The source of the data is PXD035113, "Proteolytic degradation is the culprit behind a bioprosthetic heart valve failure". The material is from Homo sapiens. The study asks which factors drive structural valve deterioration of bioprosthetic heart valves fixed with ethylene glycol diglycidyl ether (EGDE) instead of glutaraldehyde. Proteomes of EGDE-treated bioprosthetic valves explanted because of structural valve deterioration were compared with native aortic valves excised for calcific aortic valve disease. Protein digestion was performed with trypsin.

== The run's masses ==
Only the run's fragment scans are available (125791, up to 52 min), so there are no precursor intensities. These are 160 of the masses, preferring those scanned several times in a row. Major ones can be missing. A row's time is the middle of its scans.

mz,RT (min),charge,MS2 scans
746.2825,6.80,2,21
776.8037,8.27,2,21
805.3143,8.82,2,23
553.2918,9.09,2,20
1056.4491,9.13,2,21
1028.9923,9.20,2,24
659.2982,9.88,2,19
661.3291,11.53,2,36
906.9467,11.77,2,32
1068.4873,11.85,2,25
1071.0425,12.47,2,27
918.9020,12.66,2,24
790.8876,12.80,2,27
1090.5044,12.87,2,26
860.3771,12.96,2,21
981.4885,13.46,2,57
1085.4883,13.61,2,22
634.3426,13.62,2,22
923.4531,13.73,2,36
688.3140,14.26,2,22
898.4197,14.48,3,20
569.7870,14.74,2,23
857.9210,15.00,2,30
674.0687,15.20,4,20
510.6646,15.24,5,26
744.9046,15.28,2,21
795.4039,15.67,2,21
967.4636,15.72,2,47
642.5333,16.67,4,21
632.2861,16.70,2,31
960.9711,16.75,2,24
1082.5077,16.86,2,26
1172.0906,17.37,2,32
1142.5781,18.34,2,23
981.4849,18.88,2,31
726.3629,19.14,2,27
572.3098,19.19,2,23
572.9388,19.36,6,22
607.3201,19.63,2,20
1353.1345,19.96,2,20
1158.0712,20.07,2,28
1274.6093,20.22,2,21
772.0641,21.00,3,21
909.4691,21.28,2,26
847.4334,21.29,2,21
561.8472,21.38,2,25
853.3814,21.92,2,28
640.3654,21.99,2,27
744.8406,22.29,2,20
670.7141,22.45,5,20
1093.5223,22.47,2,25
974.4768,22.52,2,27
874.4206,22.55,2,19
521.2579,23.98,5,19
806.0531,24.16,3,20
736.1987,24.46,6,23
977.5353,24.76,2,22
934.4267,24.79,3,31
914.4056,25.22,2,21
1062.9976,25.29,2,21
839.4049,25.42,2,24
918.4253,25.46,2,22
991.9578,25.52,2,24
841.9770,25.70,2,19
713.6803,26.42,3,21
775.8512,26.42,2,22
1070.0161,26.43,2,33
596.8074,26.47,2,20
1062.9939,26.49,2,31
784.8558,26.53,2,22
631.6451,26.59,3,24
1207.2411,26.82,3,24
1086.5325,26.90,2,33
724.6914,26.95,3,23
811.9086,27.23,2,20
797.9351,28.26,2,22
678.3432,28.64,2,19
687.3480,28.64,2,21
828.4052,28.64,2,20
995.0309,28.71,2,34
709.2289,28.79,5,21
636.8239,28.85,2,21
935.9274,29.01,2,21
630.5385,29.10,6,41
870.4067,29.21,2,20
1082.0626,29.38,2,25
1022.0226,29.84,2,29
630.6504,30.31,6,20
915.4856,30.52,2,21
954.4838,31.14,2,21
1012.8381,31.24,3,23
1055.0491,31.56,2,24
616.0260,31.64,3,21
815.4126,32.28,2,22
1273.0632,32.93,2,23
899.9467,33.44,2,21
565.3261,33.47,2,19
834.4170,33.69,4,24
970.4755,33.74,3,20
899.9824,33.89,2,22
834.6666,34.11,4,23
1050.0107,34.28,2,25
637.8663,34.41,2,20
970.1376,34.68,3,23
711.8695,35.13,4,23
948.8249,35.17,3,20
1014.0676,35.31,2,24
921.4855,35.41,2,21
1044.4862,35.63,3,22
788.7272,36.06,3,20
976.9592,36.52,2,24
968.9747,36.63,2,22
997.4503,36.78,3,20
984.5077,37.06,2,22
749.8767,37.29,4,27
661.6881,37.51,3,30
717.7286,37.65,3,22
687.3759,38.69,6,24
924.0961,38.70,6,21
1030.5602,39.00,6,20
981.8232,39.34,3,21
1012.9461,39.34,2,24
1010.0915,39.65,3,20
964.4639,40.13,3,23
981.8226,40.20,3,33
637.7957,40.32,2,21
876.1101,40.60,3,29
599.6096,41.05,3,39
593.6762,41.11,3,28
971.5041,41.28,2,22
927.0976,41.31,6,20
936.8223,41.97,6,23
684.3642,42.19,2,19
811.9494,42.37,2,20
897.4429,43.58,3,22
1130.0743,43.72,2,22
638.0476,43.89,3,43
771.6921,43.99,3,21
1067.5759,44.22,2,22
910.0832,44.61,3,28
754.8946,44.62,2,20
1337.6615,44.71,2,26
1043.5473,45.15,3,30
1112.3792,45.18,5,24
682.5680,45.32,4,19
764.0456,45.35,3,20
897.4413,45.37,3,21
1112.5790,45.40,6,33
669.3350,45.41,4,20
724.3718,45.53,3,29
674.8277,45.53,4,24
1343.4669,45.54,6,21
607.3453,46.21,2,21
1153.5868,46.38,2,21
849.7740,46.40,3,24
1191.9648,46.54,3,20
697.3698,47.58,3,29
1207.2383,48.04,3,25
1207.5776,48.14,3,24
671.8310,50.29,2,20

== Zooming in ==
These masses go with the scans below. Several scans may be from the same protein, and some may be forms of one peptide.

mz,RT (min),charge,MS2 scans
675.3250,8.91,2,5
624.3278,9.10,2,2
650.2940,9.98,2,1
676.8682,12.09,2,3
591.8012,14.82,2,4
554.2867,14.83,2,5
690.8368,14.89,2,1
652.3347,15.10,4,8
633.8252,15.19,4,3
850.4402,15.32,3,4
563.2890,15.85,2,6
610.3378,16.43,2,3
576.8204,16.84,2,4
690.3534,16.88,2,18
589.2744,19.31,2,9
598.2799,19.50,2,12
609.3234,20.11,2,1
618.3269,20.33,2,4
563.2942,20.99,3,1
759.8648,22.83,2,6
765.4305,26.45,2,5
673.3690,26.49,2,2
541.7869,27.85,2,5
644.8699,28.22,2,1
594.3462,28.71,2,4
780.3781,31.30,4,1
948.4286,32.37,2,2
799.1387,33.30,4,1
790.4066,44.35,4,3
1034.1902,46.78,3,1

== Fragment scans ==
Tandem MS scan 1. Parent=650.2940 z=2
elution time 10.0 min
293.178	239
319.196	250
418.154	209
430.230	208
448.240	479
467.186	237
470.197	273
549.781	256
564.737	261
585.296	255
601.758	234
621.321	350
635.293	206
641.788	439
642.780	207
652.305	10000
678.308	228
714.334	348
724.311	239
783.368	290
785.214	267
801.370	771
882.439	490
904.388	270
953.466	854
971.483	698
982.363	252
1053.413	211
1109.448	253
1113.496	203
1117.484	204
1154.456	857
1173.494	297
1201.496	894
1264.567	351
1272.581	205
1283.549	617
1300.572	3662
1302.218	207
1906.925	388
Peak annotations: no assignments
Call: none found

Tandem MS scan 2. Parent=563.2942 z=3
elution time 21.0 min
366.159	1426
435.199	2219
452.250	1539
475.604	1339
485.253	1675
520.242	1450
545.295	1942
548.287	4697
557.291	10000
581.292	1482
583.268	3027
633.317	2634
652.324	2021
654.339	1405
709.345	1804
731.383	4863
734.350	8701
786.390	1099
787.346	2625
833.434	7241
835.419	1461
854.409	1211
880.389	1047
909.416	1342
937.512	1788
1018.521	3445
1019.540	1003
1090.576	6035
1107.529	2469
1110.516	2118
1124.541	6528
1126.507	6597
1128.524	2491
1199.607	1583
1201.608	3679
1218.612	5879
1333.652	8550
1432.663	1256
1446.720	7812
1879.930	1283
Peak annotations: 435.199 = y4 | 548.287 = y5 +L | 734.350 = y7 +GE | 833.434 = y8 +V | 1018.521 = y10 +GK | 545.295 = y11++ +A | 1218.612 = y12 +E | 1333.652 = y13 +D | 1446.720 = y14 +L | 1201.608 = y12-NH3 | 452.250 = b4-H2O | 581.292 = b5-H2O | 652.324 = b6-H2O | 709.345 = b7-H2O | 937.512 = b9-NH3 | 557.291 = parent-H2O+++
Call: QILDEAGKVGELC(+57.02)AGK
Conf.: near certain
Protein: Vinculin (VCL, P18206)

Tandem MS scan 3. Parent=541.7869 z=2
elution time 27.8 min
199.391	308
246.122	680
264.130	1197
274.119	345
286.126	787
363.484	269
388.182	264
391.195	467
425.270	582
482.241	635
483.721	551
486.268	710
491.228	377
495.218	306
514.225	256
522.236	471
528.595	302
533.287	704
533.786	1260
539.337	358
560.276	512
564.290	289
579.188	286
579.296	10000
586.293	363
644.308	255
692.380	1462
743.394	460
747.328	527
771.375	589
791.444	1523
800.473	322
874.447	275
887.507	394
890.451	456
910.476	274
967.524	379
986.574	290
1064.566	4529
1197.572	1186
Peak annotations: 482.241 = y4 | 579.296 = y5 +P | 692.380 = y6 +I | 791.444 = y7 +V | 391.195 = b3 +QYV | 274.119 = b2-H2O | 486.268 = b4-H2O | 771.375 = b7-H2O | 264.130 = a2
Call: QYVIPGMFK
Conf.: near certain
Protein: Cytoplasmic aconitate hydratase (ACO1, P21399)

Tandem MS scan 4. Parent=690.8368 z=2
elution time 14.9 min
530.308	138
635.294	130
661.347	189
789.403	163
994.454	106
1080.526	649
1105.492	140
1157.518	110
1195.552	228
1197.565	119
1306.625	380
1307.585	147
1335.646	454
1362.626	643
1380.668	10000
Peak annotations: 530.308 = y4 | 661.347 = y5 +M | 789.403 = y6 +Q | 1080.526 = y9 +SGF | 1195.552 = y10 +D | 1380.668 = parent
Call: (+57.02)-KDSGFQMNQLR
Conf.: long shot
Alternative assignments: K(+57.02)DSGFQMNQLR (long shot)
Protein: Serotransferrin (TF, P02787), if the peptide is right

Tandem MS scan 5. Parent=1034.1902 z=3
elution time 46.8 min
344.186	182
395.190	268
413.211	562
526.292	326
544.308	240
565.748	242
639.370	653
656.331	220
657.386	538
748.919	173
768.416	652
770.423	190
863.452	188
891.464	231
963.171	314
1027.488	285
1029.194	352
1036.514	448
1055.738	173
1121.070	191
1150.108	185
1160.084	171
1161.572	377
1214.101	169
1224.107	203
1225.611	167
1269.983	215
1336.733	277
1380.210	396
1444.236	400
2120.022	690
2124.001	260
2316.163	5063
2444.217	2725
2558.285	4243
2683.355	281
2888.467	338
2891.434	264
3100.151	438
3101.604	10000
Peak annotations: 565.748 = y10++ | 2444.217 = y22 | 344.186 = b3 +TIE | 544.308 = b5 +SI | 657.386 = b6 +L | 2683.355 = b24 | 1214.101 = y22-NH3++ | 413.211 = b4-H2O | 526.292 = b5-H2O | 639.370 = b6-H2O | 768.416 = b7-H2O
Call: TIESILEP(+15.99)VAQ(-17.03)QISHLVIMHEEGEVDGK
Conf.: long shot
Alternative assignments: TIESILEPVAQ(-17.03)QISHLVIM(+15.99)HEEGEVDGK (long shot); TIESILEPVAQQ(-17.03)ISHLVIM(+15.99)HEEGEVDGK (long shot)
Protein: Vinculin (VCL, P18206), if the peptide is right

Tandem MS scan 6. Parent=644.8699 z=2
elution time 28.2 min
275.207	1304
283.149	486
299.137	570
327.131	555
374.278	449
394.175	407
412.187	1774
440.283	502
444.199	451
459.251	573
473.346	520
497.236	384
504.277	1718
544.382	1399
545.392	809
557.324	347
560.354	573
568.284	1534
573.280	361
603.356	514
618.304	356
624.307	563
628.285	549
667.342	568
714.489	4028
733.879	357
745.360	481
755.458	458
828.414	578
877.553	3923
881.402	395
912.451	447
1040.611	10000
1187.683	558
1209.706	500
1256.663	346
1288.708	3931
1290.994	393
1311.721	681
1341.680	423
Peak annotations: 275.207 = y2 +KK | 374.278 = y3 +V | 473.346 = y4 +V | 544.382 = y5 +A | 714.489 = y7 +AV | 877.553 = y8 +Y | 1040.611 = y9 +Y | 1187.683 = y10 +F | 412.187 = b3 +TFY | 745.360 = b6 +YAV | 394.175 = b3-H2O
Call: TFYYAVAVVKK
Conf.: near certain
Protein: Serotransferrin (TF, P02787)

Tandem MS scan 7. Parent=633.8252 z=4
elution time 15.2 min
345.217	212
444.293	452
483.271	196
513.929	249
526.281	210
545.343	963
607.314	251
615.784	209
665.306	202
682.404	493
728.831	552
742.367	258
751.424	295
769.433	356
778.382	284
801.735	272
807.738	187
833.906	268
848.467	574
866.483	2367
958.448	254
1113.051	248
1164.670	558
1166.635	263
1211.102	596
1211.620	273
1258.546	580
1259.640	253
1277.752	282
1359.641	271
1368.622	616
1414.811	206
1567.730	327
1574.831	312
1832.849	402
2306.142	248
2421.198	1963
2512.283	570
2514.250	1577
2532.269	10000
Peak annotations: no assignments
Call: none found

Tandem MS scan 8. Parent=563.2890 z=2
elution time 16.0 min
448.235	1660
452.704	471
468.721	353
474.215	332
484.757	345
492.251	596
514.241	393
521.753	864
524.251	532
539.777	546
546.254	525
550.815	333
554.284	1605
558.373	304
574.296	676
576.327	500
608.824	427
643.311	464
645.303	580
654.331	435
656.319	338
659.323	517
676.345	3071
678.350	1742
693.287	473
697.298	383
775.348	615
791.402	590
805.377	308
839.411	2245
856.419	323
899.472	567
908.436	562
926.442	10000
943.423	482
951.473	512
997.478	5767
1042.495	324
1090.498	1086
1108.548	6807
Peak annotations: 448.235 = y3 +C(+57.02)IR | 676.345 = y5 +LD | 839.411 = y6 +Y | 926.442 = y7 +S | 997.478 = y8 +A | 678.350 = b6 | 951.473 = b8 +C(+57.02)I | 659.323 = y5-NH3 | 908.436 = y7-H2O | 554.284 = parent-H2O++
Call: KASYLDC(+57.02)IR
Conf.: near certain
Protein: Serotransferrin (TF, P02787)

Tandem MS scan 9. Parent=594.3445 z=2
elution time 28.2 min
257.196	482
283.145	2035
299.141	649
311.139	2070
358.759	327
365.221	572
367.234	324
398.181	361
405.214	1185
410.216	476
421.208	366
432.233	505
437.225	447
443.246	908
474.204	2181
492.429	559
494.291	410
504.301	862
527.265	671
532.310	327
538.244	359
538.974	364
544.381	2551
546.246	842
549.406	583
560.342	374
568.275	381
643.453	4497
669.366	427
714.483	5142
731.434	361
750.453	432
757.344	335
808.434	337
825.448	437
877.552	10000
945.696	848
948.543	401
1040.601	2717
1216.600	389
Against scan 6, the neutral mass is about 101.05 Da lighter. The peaks in common include scan 6's y5, y7, y8 and y9. Shifted by that mass: scan 6's b3 to 311.139 (b2 here).
Peak annotations: 544.381 = y5 | 643.453 = y6 +V | 714.483 = y7 +A | 877.552 = y8 +Y | 1040.601 = y9 +Y | 311.139 = b2 +FY | 474.204 = b3 +Y | 257.196 = y2-H2O | 283.145 = a2 | 405.214 = int YAVA
Call: FYYAVAVVKK
Conf.: near certain
Protein: Serotransferrin (TF, P02787)

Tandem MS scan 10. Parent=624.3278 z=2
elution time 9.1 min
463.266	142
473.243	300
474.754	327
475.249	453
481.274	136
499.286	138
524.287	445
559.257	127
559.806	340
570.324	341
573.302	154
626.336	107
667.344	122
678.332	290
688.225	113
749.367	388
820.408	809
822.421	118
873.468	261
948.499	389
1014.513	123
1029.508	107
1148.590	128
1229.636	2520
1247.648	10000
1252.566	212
Peak annotations: 678.332 = y6 | 749.367 = y7 +A | 820.408 = y8 +A | 948.499 = y9 +K | 474.754 = y9++ | 524.287 = y10++ +V | 559.806 = y11++ +A | 499.286 = b5 | 570.324 = b6 +A | 1014.513 = b10 | 481.274 = b5-H2O | 1247.648 = parent
Call: EAVKAASDELSK
Conf.: near certain
Protein: Vinculin (VCL, P18206)

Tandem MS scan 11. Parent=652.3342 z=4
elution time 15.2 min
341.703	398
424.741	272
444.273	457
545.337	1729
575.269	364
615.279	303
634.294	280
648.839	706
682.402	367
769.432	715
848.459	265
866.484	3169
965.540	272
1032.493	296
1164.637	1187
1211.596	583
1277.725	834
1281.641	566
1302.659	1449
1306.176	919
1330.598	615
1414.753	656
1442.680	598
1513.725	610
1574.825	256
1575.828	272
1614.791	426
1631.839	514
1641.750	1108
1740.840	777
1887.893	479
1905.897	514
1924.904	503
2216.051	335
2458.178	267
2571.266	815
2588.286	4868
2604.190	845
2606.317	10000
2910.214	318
Peak annotations: no assignments
Call: no peptide assigned

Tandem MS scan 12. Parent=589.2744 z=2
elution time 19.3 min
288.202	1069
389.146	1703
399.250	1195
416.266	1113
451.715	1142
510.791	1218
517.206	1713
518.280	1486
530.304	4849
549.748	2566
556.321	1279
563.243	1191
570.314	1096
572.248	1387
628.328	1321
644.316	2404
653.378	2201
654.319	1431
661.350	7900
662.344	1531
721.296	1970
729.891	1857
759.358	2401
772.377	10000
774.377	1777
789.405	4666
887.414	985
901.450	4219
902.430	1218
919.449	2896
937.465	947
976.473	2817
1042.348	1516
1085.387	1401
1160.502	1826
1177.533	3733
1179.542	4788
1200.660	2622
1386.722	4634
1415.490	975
Peak annotations: 288.202 = y2 +LR | 416.266 = y3 +Q | 530.304 = y4 +N | 661.350 = y5 +M | 789.405 = y6 +Q | 389.146 = b4 | 517.206 = b5 +Q | 644.316 = y5-NH3 | 772.377 = y6-NH3 | 919.449 = y7-NH3 | 976.473 = y8-NH3
Call: DS(-18.01)GFQMNQLR
Conf.: toss-up
Alternative assignments: D(-18.01)SGFQMNQLR (toss-up)
Protein: Serotransferrin (TF, P02787)

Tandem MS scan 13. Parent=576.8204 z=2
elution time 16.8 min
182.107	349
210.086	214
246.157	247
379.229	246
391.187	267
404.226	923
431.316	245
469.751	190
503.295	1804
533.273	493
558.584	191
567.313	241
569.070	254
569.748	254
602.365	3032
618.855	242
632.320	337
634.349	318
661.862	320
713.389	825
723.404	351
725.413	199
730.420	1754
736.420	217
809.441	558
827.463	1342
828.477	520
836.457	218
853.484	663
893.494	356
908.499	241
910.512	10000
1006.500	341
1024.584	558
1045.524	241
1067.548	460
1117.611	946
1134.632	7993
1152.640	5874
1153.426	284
Peak annotations: 246.157 = y2 +AR | 404.226 = y4 +SA | 503.295 = y5 +V | 602.365 = y6 +V | 730.420 = y7 +Q | 910.512 = y9 +T(-18.01)P | 836.457 = b8 | 713.389 = y7-NH3 | 893.494 = y9-NH3 | 533.273 = b5-H2O | 1152.640 = parent
Call: ELT(-18.01)PQVVSAAR
Conf.: very likely
Protein: Vinculin (VCL, P18206)

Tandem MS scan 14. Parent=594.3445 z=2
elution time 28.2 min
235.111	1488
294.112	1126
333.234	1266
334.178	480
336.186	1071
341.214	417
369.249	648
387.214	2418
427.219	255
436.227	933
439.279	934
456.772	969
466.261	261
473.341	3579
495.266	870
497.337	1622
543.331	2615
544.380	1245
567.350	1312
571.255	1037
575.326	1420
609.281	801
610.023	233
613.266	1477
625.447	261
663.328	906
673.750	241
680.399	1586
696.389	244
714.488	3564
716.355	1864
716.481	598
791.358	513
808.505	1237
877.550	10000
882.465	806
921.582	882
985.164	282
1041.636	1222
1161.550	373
The same precursor as scan 9 and at about the same time. Shared peaks include scan 9's y5, y7 and y8.
Peak annotations: 473.341 = y4 | 544.380 = y5 +A | 714.488 = y7 +AV | 877.550 = y8 +Y | 439.279 = y8++ | 334.178 = int YAV | 369.249 = int VAVV
Call: FYYAVAVVKK
Conf.: likely
Protein: Serotransferrin (TF, P02787), if the peptide is right

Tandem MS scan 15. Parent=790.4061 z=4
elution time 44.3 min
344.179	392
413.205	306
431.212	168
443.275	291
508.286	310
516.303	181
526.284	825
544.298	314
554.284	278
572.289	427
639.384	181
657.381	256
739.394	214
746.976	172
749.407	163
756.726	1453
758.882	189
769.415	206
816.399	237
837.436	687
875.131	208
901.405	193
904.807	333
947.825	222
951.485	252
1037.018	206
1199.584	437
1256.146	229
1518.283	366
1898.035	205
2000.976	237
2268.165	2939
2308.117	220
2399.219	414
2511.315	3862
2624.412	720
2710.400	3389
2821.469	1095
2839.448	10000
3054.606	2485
Peak annotations: no assignments
Call: not identified

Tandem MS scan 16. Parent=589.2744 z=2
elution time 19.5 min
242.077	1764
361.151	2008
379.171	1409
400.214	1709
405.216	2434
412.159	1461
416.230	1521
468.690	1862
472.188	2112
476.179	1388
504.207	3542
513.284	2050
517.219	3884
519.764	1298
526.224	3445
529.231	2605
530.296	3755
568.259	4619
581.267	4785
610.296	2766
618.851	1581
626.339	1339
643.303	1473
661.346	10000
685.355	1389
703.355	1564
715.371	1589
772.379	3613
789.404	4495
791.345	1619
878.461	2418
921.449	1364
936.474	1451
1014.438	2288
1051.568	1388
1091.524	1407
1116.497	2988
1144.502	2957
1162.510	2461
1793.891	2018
Peak annotations: 661.346 = y5 | 789.404 = y6 +Q | 936.474 = y7 +F | 242.077 = b3 +DS(-18.01)G | 772.379 = y6-NH3
Call: DS(-18.01)GFQMNQLR
Conf.: long shot
Alternative assignments: D(-18.01)SGFQMNQLR (long shot)
Protein: Serotransferrin (TF, P02787), if the peptide is right

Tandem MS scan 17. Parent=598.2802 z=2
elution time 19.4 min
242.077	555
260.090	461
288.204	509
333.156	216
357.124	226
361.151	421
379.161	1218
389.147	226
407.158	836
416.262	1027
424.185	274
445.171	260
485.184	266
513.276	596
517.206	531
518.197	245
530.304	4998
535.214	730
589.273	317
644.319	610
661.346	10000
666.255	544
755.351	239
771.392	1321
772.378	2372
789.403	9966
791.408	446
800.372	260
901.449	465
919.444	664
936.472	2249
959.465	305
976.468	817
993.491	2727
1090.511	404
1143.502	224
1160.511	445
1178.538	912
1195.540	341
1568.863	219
Peak annotations: 288.204 = y2 +LR | 416.262 = y3 +Q | 530.304 = y4 +N | 661.346 = y5 +M | 789.403 = y6 +Q | 936.472 = y7 +F | 993.491 = y8 +G | 260.090 = b3 +DSG | 407.158 = b4 +F | 535.214 = b5 +Q | 666.255 = b6 +M | 513.276 = y4-NH3 | 644.319 = y5-NH3 | 772.378 = y6-NH3 | 919.444 = y7-NH3 | 976.468 = y8-NH3 | 242.077 = b3-H2O | 389.147 = b4-H2O | 517.206 = b5-H2O | 379.161 = a4 | 589.273 = parent-H2O++ | 333.156 = int GFQ
Call: DSGFQMNQLR
Conf.: near certain
Protein: Serotransferrin (TF, P02787)

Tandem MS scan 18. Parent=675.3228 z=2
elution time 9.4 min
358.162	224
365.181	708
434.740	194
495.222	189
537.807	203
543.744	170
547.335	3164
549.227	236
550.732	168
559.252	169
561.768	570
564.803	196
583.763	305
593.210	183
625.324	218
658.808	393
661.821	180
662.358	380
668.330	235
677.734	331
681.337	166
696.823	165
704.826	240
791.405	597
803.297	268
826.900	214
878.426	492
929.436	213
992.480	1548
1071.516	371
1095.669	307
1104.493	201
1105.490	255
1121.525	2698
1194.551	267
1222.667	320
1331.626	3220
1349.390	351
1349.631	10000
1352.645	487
Peak annotations: 547.335 = y4 | 662.358 = y5 +D | 791.405 = y6 +E | 878.426 = y7 +S | 992.480 = y8 +N | 1121.525 = y9 +E | 358.162 = b3 +EVE | 803.297 = b7 | 1104.493 = y9-NH3 | 1349.631 = parent | 1105.490 = y9-NH3 M+1
Call: EVENSEDPKFR
Conf.: near certain
Protein: Vinculin (VCL, P18206)

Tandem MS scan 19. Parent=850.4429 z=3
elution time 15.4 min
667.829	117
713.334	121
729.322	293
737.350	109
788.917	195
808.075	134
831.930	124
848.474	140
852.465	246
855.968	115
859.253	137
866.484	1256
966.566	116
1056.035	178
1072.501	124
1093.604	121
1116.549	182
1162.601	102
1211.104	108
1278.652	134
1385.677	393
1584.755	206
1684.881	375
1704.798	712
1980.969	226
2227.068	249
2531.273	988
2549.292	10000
Peak annotations: 866.484 = y8 | 1093.604 = y10 +QV | 1980.969 = y17 | 1211.104 = y21++ | 1385.677 = b11 | 1584.755 = b13 +AQ | 848.474 = y8-H2O | 2549.292 = parent
Call: KPVDEYKDC(+57.02)HLAQVPSHTVVAR
Conf.: very likely
Protein: Serotransferrin (TF, P02787)

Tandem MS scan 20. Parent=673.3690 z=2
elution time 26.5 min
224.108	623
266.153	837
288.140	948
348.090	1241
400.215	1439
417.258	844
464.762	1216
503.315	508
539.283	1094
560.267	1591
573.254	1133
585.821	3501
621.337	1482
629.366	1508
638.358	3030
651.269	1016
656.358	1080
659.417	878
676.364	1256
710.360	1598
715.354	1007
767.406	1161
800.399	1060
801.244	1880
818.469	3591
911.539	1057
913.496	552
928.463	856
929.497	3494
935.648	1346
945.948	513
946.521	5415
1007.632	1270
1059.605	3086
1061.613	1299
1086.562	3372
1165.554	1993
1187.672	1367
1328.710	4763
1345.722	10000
Peak annotations: 503.315 = y4 | 818.469 = y7 +DSL | 946.521 = y8 +Q | 1059.605 = y9 +L | 1187.672 = y10 +Q | 400.215 = b4 | 1086.562 = b10 | 929.497 = y8-NH3 | 464.762 = y8-H2O++ | 585.821 = y10-NH3++
Call: ASQLQDSLKDLK
Conf.: near certain
Protein: Vinculin (VCL, P18206)

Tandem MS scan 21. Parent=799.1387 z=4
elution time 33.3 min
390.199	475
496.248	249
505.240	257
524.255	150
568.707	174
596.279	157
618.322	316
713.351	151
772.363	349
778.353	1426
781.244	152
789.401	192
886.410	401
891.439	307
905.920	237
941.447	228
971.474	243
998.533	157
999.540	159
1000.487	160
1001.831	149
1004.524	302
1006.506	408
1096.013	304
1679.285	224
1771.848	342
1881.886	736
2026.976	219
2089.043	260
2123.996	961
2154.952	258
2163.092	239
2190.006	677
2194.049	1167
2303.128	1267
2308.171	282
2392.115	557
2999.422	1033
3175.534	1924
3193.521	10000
Peak annotations: 505.240 = y4 | 618.322 = y5 +L | 778.353 = y6 +C(+57.02) | 891.439 = y7 +L | 1004.524 = y8 +L | 905.920 = y14++ | 1881.886 = y15 +A | 941.447 = y15++ | 2123.996 = y17 +NK | 2308.171 = y19 +LA | 971.474 = y24+++ | 2999.422 = y25 +S | 1000.487 = y25+++ | 496.248 = b4 | 772.363 = b6 +FE | 886.410 = b7 +N | 2190.006 = b18 | 2303.128 = b19 +L | 3193.521 = parent
Call: (+57.02)-HSTIFENLANKADRDQYELLC(+57.02)LDNTR
Conf.: toss-up
Alternative assignments: H(+57.02)STIFENLANKADRDQYELLC(+57.02)LDNTR (long shot)
Protein: Serotransferrin (TF, P02787)

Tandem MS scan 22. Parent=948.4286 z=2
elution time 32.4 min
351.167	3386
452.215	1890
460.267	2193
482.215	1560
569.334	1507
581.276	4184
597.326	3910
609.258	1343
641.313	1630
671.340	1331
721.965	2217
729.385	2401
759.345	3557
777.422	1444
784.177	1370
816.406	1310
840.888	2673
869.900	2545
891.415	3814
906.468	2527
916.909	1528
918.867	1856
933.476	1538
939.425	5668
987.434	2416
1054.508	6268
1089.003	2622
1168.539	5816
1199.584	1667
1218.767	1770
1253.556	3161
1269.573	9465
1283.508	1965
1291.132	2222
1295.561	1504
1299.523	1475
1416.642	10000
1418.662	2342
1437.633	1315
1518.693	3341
Peak annotations: no assignments
Call: unidentified

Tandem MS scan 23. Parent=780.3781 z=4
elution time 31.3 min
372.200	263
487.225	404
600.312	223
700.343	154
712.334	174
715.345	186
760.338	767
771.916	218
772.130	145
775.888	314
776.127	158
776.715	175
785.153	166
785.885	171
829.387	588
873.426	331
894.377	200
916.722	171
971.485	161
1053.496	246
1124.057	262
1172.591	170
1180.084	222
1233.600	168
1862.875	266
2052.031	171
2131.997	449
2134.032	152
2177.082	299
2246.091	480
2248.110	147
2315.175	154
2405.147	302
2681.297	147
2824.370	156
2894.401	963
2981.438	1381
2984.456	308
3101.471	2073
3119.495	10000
Peak annotations: 372.200 = y3 +NT(-18.01)R | 487.225 = y4 +D | 600.312 = y5 +L | 760.338 = y6 +C(+57.02) | 873.426 = y7 +L | 1053.496 = y17++ | 2177.082 = y18 +A | 2894.401 = y24 | 2981.438 = y25 +S | 715.345 = b6 | 829.387 = b7 +N | 2246.091 = b19 | 1180.084 = b20++ +L | 775.888 = parent-H2O++++ | 776.127 = parent-NH3++++
Call: HSTIFENLANKADRDQYELLC(+57.02)LDNT(-18.01)R
Conf.: long shot
Protein: Serotransferrin (TF, P02787), if the peptide is right

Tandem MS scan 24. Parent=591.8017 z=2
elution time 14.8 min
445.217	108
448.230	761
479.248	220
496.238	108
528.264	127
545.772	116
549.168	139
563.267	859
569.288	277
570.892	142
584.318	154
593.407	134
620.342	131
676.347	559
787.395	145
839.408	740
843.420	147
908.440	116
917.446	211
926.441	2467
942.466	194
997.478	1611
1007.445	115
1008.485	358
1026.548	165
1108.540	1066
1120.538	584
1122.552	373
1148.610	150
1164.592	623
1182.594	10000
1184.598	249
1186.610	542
Peak annotations: 448.230 = y3 +C(+57.02)IR | 563.267 = y4 +D | 676.347 = y5 +L | 839.408 = y6 +Y | 926.441 = y7 +S | 997.478 = y8 +A | 620.342 = b5 | 1008.485 = b8 +DC(+57.02)I | 1182.594 = parent
Call: (+57.02)-KASYLDC(+57.02)IR
Conf.: toss-up
Alternative assignments: K(+57.02)ASYLDC(+57.02)IR (toss-up)
Protein: Serotransferrin (TF, P02787)

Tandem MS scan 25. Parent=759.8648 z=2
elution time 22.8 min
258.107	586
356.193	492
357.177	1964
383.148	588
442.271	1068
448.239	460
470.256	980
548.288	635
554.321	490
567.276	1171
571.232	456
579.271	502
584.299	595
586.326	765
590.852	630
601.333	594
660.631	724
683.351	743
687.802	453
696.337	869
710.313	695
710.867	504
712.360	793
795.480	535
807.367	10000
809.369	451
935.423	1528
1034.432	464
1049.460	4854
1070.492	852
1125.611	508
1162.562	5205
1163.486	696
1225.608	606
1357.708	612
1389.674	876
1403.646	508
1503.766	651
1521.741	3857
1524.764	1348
Peak annotations: 448.239 = y4 | 579.271 = y5 +M | 710.313 = y6 +M | 807.367 = y7 +P | 935.423 = y8 +Q | 1049.460 = y9 +N | 1162.562 = y10 +I | 258.107 = b3 +AGE | 357.177 = b4 +V | 470.256 = b5 +I | 584.299 = b6 +N | 712.360 = b7 +Q | 567.276 = b6-NH3 | 356.193 = int INQ
Call: AGEVINQPMMMAAR
Conf.: near certain
Protein: Vinculin (VCL, P18206)

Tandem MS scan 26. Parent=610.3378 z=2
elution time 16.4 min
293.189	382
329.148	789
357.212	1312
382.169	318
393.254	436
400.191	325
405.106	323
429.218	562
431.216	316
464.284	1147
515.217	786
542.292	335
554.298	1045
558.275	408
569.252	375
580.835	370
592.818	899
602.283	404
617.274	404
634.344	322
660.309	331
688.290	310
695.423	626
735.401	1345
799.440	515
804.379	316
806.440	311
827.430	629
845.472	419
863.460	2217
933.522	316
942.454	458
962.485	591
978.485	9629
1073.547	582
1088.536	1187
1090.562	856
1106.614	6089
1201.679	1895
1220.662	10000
Peak annotations: 464.284 = y4 | 735.401 = y7 +GDV | 806.440 = y8 +A | 863.460 = y9 +G | 978.485 = y10 +D | 357.212 = b3 +LKD | 542.292 = b6 +GAG | 827.430 = b9 +DVA
Call: LKDGAGDVAFVK
Conf.: near certain
Protein: Serotransferrin (TF, P02787)

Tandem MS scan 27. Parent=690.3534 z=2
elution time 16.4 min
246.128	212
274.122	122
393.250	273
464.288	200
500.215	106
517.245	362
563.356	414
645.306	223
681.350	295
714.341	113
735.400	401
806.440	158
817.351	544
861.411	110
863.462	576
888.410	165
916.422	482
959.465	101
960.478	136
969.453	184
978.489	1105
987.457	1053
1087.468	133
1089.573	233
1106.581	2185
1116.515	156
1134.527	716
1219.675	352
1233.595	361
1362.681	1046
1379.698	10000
Against scan 26, the neutral mass is about 160.03 Da heavier. Shared peaks include that scan's y4, y7, y8, y9 and y10. Shifted by that mass: scan 26's b3 to 517.245 (b4 here), b9 to 987.457 (b10 here).
Peak annotations: 393.250 = y3 +FVK | 464.288 = y4 +A | 563.356 = y5 +V | 735.400 = y7 +GD | 806.440 = y8 +A | 863.462 = y9 +G | 978.489 = y10 +D | 1106.581 = y11 +K | 1219.675 = y12 +L | 274.122 = b2 +C(+57.02)L | 517.245 = b4 +KD | 645.306 = b6 +GA | 817.351 = b8 +GD | 916.422 = b9 +V | 987.457 = b10 +A | 1134.527 = b11 +F | 1233.595 = b12 +V | 960.478 = y10-H2O | 500.215 = b4-NH3 | 969.453 = b10-H2O | 1116.515 = b11-H2O | 246.128 = a2 | 959.465 = a10 | 681.350 = parent-H2O++ | 1379.698 = parent
Call: C(+57.02)LKDGAGDVAFVK
Conf.: near certain
Protein: Serotransferrin (TF, P02787)

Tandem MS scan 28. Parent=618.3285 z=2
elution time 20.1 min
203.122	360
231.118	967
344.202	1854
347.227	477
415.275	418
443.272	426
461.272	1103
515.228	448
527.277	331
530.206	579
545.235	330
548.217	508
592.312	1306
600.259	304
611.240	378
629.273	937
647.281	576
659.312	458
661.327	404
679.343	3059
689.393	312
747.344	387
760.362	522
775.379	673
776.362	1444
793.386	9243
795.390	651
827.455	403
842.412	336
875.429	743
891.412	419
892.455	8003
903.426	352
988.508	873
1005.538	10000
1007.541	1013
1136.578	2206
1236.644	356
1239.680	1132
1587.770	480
Peak annotations: 347.227 = y3 +TVK | 461.272 = y4 +N | 592.312 = y5 +M | 679.343 = y6 +S | 793.386 = y7 +N | 892.455 = y8 +V | 1005.538 = y9 +L | 1136.578 = y10 +M | 231.118 = b2 +VM | 344.202 = b3 +L | 443.272 = b4 +V | 775.379 = b7 +NSM | 661.327 = y6-H2O | 776.362 = y7-NH3 | 875.429 = y8-NH3 | 988.508 = y9-NH3 | 203.122 = a2 | 415.275 = a4
Call: VMLVNSMNTVK
Conf.: near certain
Protein: Vinculin (VCL, P18206)

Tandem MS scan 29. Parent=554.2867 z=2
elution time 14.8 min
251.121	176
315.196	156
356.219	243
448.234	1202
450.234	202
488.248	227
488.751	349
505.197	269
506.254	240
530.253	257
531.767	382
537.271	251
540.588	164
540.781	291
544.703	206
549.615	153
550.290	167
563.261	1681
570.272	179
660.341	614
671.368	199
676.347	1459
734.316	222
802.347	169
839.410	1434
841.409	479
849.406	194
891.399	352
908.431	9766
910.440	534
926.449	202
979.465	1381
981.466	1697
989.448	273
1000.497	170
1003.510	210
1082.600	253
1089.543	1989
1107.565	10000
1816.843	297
Compared with scan 8, the neutral mass is about 18.00 Da lighter. The peaks in common include scan 8's y3, y5 and y6. Moved by the same mass: that scan's b6 to 660.341, y7 to 908.431, y8 to 979.465.
Peak annotations: 448.234 = y3 +C(+57.02)IR | 563.261 = y4 +D | 676.347 = y5 +L | 839.410 = y6 +Y | 908.431 = y7 +S(-18.01) | 979.465 = y8 +A | 660.341 = b6 | 891.399 = y7-NH3 | 1107.565 = parent
Call: KAS(-18.01)YLDC(+57.02)IR
Conf.: very likely
Protein: Serotransferrin (TF, P02787)

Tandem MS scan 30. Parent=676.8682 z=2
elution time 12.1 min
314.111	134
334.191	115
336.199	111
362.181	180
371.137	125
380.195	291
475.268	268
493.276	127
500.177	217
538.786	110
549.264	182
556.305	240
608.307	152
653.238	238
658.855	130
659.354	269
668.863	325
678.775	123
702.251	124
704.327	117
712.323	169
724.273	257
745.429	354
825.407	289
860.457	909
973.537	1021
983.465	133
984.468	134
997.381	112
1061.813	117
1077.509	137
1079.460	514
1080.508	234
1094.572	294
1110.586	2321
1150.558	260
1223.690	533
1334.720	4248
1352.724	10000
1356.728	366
Peak annotations: 745.429 = y6 | 860.457 = y7 +D | 973.537 = y8 +L | 1110.586 = y9 +H | 1223.690 = y10 +L | 380.195 = b3 +ELH | 493.276 = b4 +L | 608.307 = b5 +D | 362.181 = b3-H2O | 475.268 = b4-H2O | 704.327 = b6-H2O | 1352.724 = parent
Call: ELHLDNNKLTR
Conf.: near certain
Protein: Decorin (DCN, P07585)

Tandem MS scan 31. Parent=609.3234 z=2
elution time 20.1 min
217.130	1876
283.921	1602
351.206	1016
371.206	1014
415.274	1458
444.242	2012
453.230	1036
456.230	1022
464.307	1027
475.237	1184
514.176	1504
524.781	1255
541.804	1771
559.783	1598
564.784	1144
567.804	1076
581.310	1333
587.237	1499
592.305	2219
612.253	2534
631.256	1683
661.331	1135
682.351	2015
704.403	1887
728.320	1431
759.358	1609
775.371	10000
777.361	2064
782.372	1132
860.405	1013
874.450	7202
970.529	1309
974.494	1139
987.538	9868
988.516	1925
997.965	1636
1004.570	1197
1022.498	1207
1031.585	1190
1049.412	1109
Relative to scan 28, this peptide measures about 18.01 Da lighter. Shared peaks include scan 28's y5. Moved by the same mass: that scan's y6 to 661.331, y7 to 775.371, y8 to 874.450, y9 to 987.538.
Peak annotations: 592.305 = y5 | 661.331 = y6 +S(-18.01) | 775.371 = y7 +N | 874.450 = y8 +V | 987.538 = y9 +L | 559.783 = y10++ +M | 444.242 = y4-NH3
Call: VMLVNS(-18.01)MNTVK
Conf.: very likely
Protein: Vinculin (VCL, P18206)

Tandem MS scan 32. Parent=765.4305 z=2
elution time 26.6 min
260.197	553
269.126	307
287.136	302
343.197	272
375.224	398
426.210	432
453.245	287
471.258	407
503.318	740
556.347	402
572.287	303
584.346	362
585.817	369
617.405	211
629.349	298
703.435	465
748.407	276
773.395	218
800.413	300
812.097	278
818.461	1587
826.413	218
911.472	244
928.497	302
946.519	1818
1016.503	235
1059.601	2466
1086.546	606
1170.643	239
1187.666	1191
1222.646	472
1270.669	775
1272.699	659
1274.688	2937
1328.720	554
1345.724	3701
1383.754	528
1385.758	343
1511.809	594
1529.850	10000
Against scan 20, this peptide measures about 184.12 Da heavier. Shared peaks include that scan's y4, y7, y8, y9 and y10. Shifted by that mass: scan 20's b4 to 584.346 (b6 here), b10 to 1270.669 (b12 here).
Peak annotations: 260.197 = y2 +LK | 375.224 = y3 +D | 503.318 = y4 +K | 703.435 = y6 +SL | 818.461 = y7 +D | 946.519 = y8 +Q | 1059.601 = y9 +L | 1187.666 = y10 +Q | 1274.688 = y11 +S | 1345.724 = y12 +A | 343.197 = b4 | 471.258 = b5 +Q | 584.346 = b6 +L | 1270.669 = b12 | 1383.754 = b13 +L | 928.497 = y8-H2O | 1170.643 = y10-NH3 | 585.817 = y10-NH3++ | 1328.720 = y12-NH3 | 453.245 = b5-H2O | 556.347 = a6 | 1529.850 = parent | 269.126 = int ASQ-H2O | 287.136 = int ASQ
Call: ALASQLQDSLKDLK
Conf.: near certain
Protein: Vinculin (VCL, P18206)

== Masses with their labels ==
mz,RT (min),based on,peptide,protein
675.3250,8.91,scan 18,EVENSEDPKFR,VCL
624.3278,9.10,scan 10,EAVKAASDELSK,VCL
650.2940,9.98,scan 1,unknown,-
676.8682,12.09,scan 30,ELHLDNNKLTR,DCN
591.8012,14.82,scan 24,(+57.02)-KASYLDC(+57.02)IR (site uncertain),TF
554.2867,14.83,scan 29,KAS(-18.01)YLDC(+57.02)IR,TF
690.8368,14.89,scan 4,(+57.02)-KDSGFQMNQLR (only a guess),"TF, if the peptide is right"
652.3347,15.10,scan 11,unknown,-
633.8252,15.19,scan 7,unknown,-
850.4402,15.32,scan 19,KPVDEYKDC(+57.02)HLAQVPSHTVVAR,TF
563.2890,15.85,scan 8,KASYLDC(+57.02)IR,TF
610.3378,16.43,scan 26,LKDGAGDVAFVK,TF
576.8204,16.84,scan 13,ELT(-18.01)PQVVSAAR,VCL
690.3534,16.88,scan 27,C(+57.02)LKDGAGDVAFVK,TF
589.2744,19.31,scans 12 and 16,DS(-18.01)GFQMNQLR (site uncertain),TF
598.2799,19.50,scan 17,DSGFQMNQLR,TF
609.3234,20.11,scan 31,VMLVNS(-18.01)MNTVK,VCL
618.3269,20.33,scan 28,VMLVNSMNTVK,VCL
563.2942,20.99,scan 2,QILDEAGKVGELC(+57.02)AGK,VCL
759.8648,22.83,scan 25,AGEVINQPMMMAAR,VCL
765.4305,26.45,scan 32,ALASQLQDSLKDLK,VCL
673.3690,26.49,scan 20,ASQLQDSLKDLK,VCL
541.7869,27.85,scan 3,QYVIPGMFK,ACO1
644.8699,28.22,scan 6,TFYYAVAVVKK,TF
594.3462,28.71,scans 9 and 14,FYYAVAVVKK,TF
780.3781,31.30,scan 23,HSTIFENLANKADRDQYELLC(+57.02)LDNT(-18.01)R (only a guess),"TF, if the peptide is right"
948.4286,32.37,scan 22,unknown,-
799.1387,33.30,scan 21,(+57.02)-HSTIFENLANKADRDQYELLC(+57.02)LDNTR (site uncertain),TF
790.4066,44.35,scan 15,unknown,-
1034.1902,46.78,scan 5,TIESILEP(+15.99)VAQ(-17.03)QISHLVIMHEEGEVDGK (only a guess),"VCL, if the peptide is right"

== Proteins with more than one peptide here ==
- Scans 2, 10, 13, 18, 20, 25, 28, 31 and 32: 8 peptides of Vinculin (VCL, P18206). These scans cover residues 189-199, 301-316, 571-584, 670-680, 770-792 and 890-903 of its 1134 residues. Scan 5 may belong here too.
- Scans 6, 8, 9, 12, 17, 19, 21, 24, 26, 27 and 29: 8 peptides of Serotransferrin (TF, P02787). These scans cover residues 61-69, 112-132 and 213-273 of its 698 residues. Scans 4, 14, 16 and 23 may belong here too.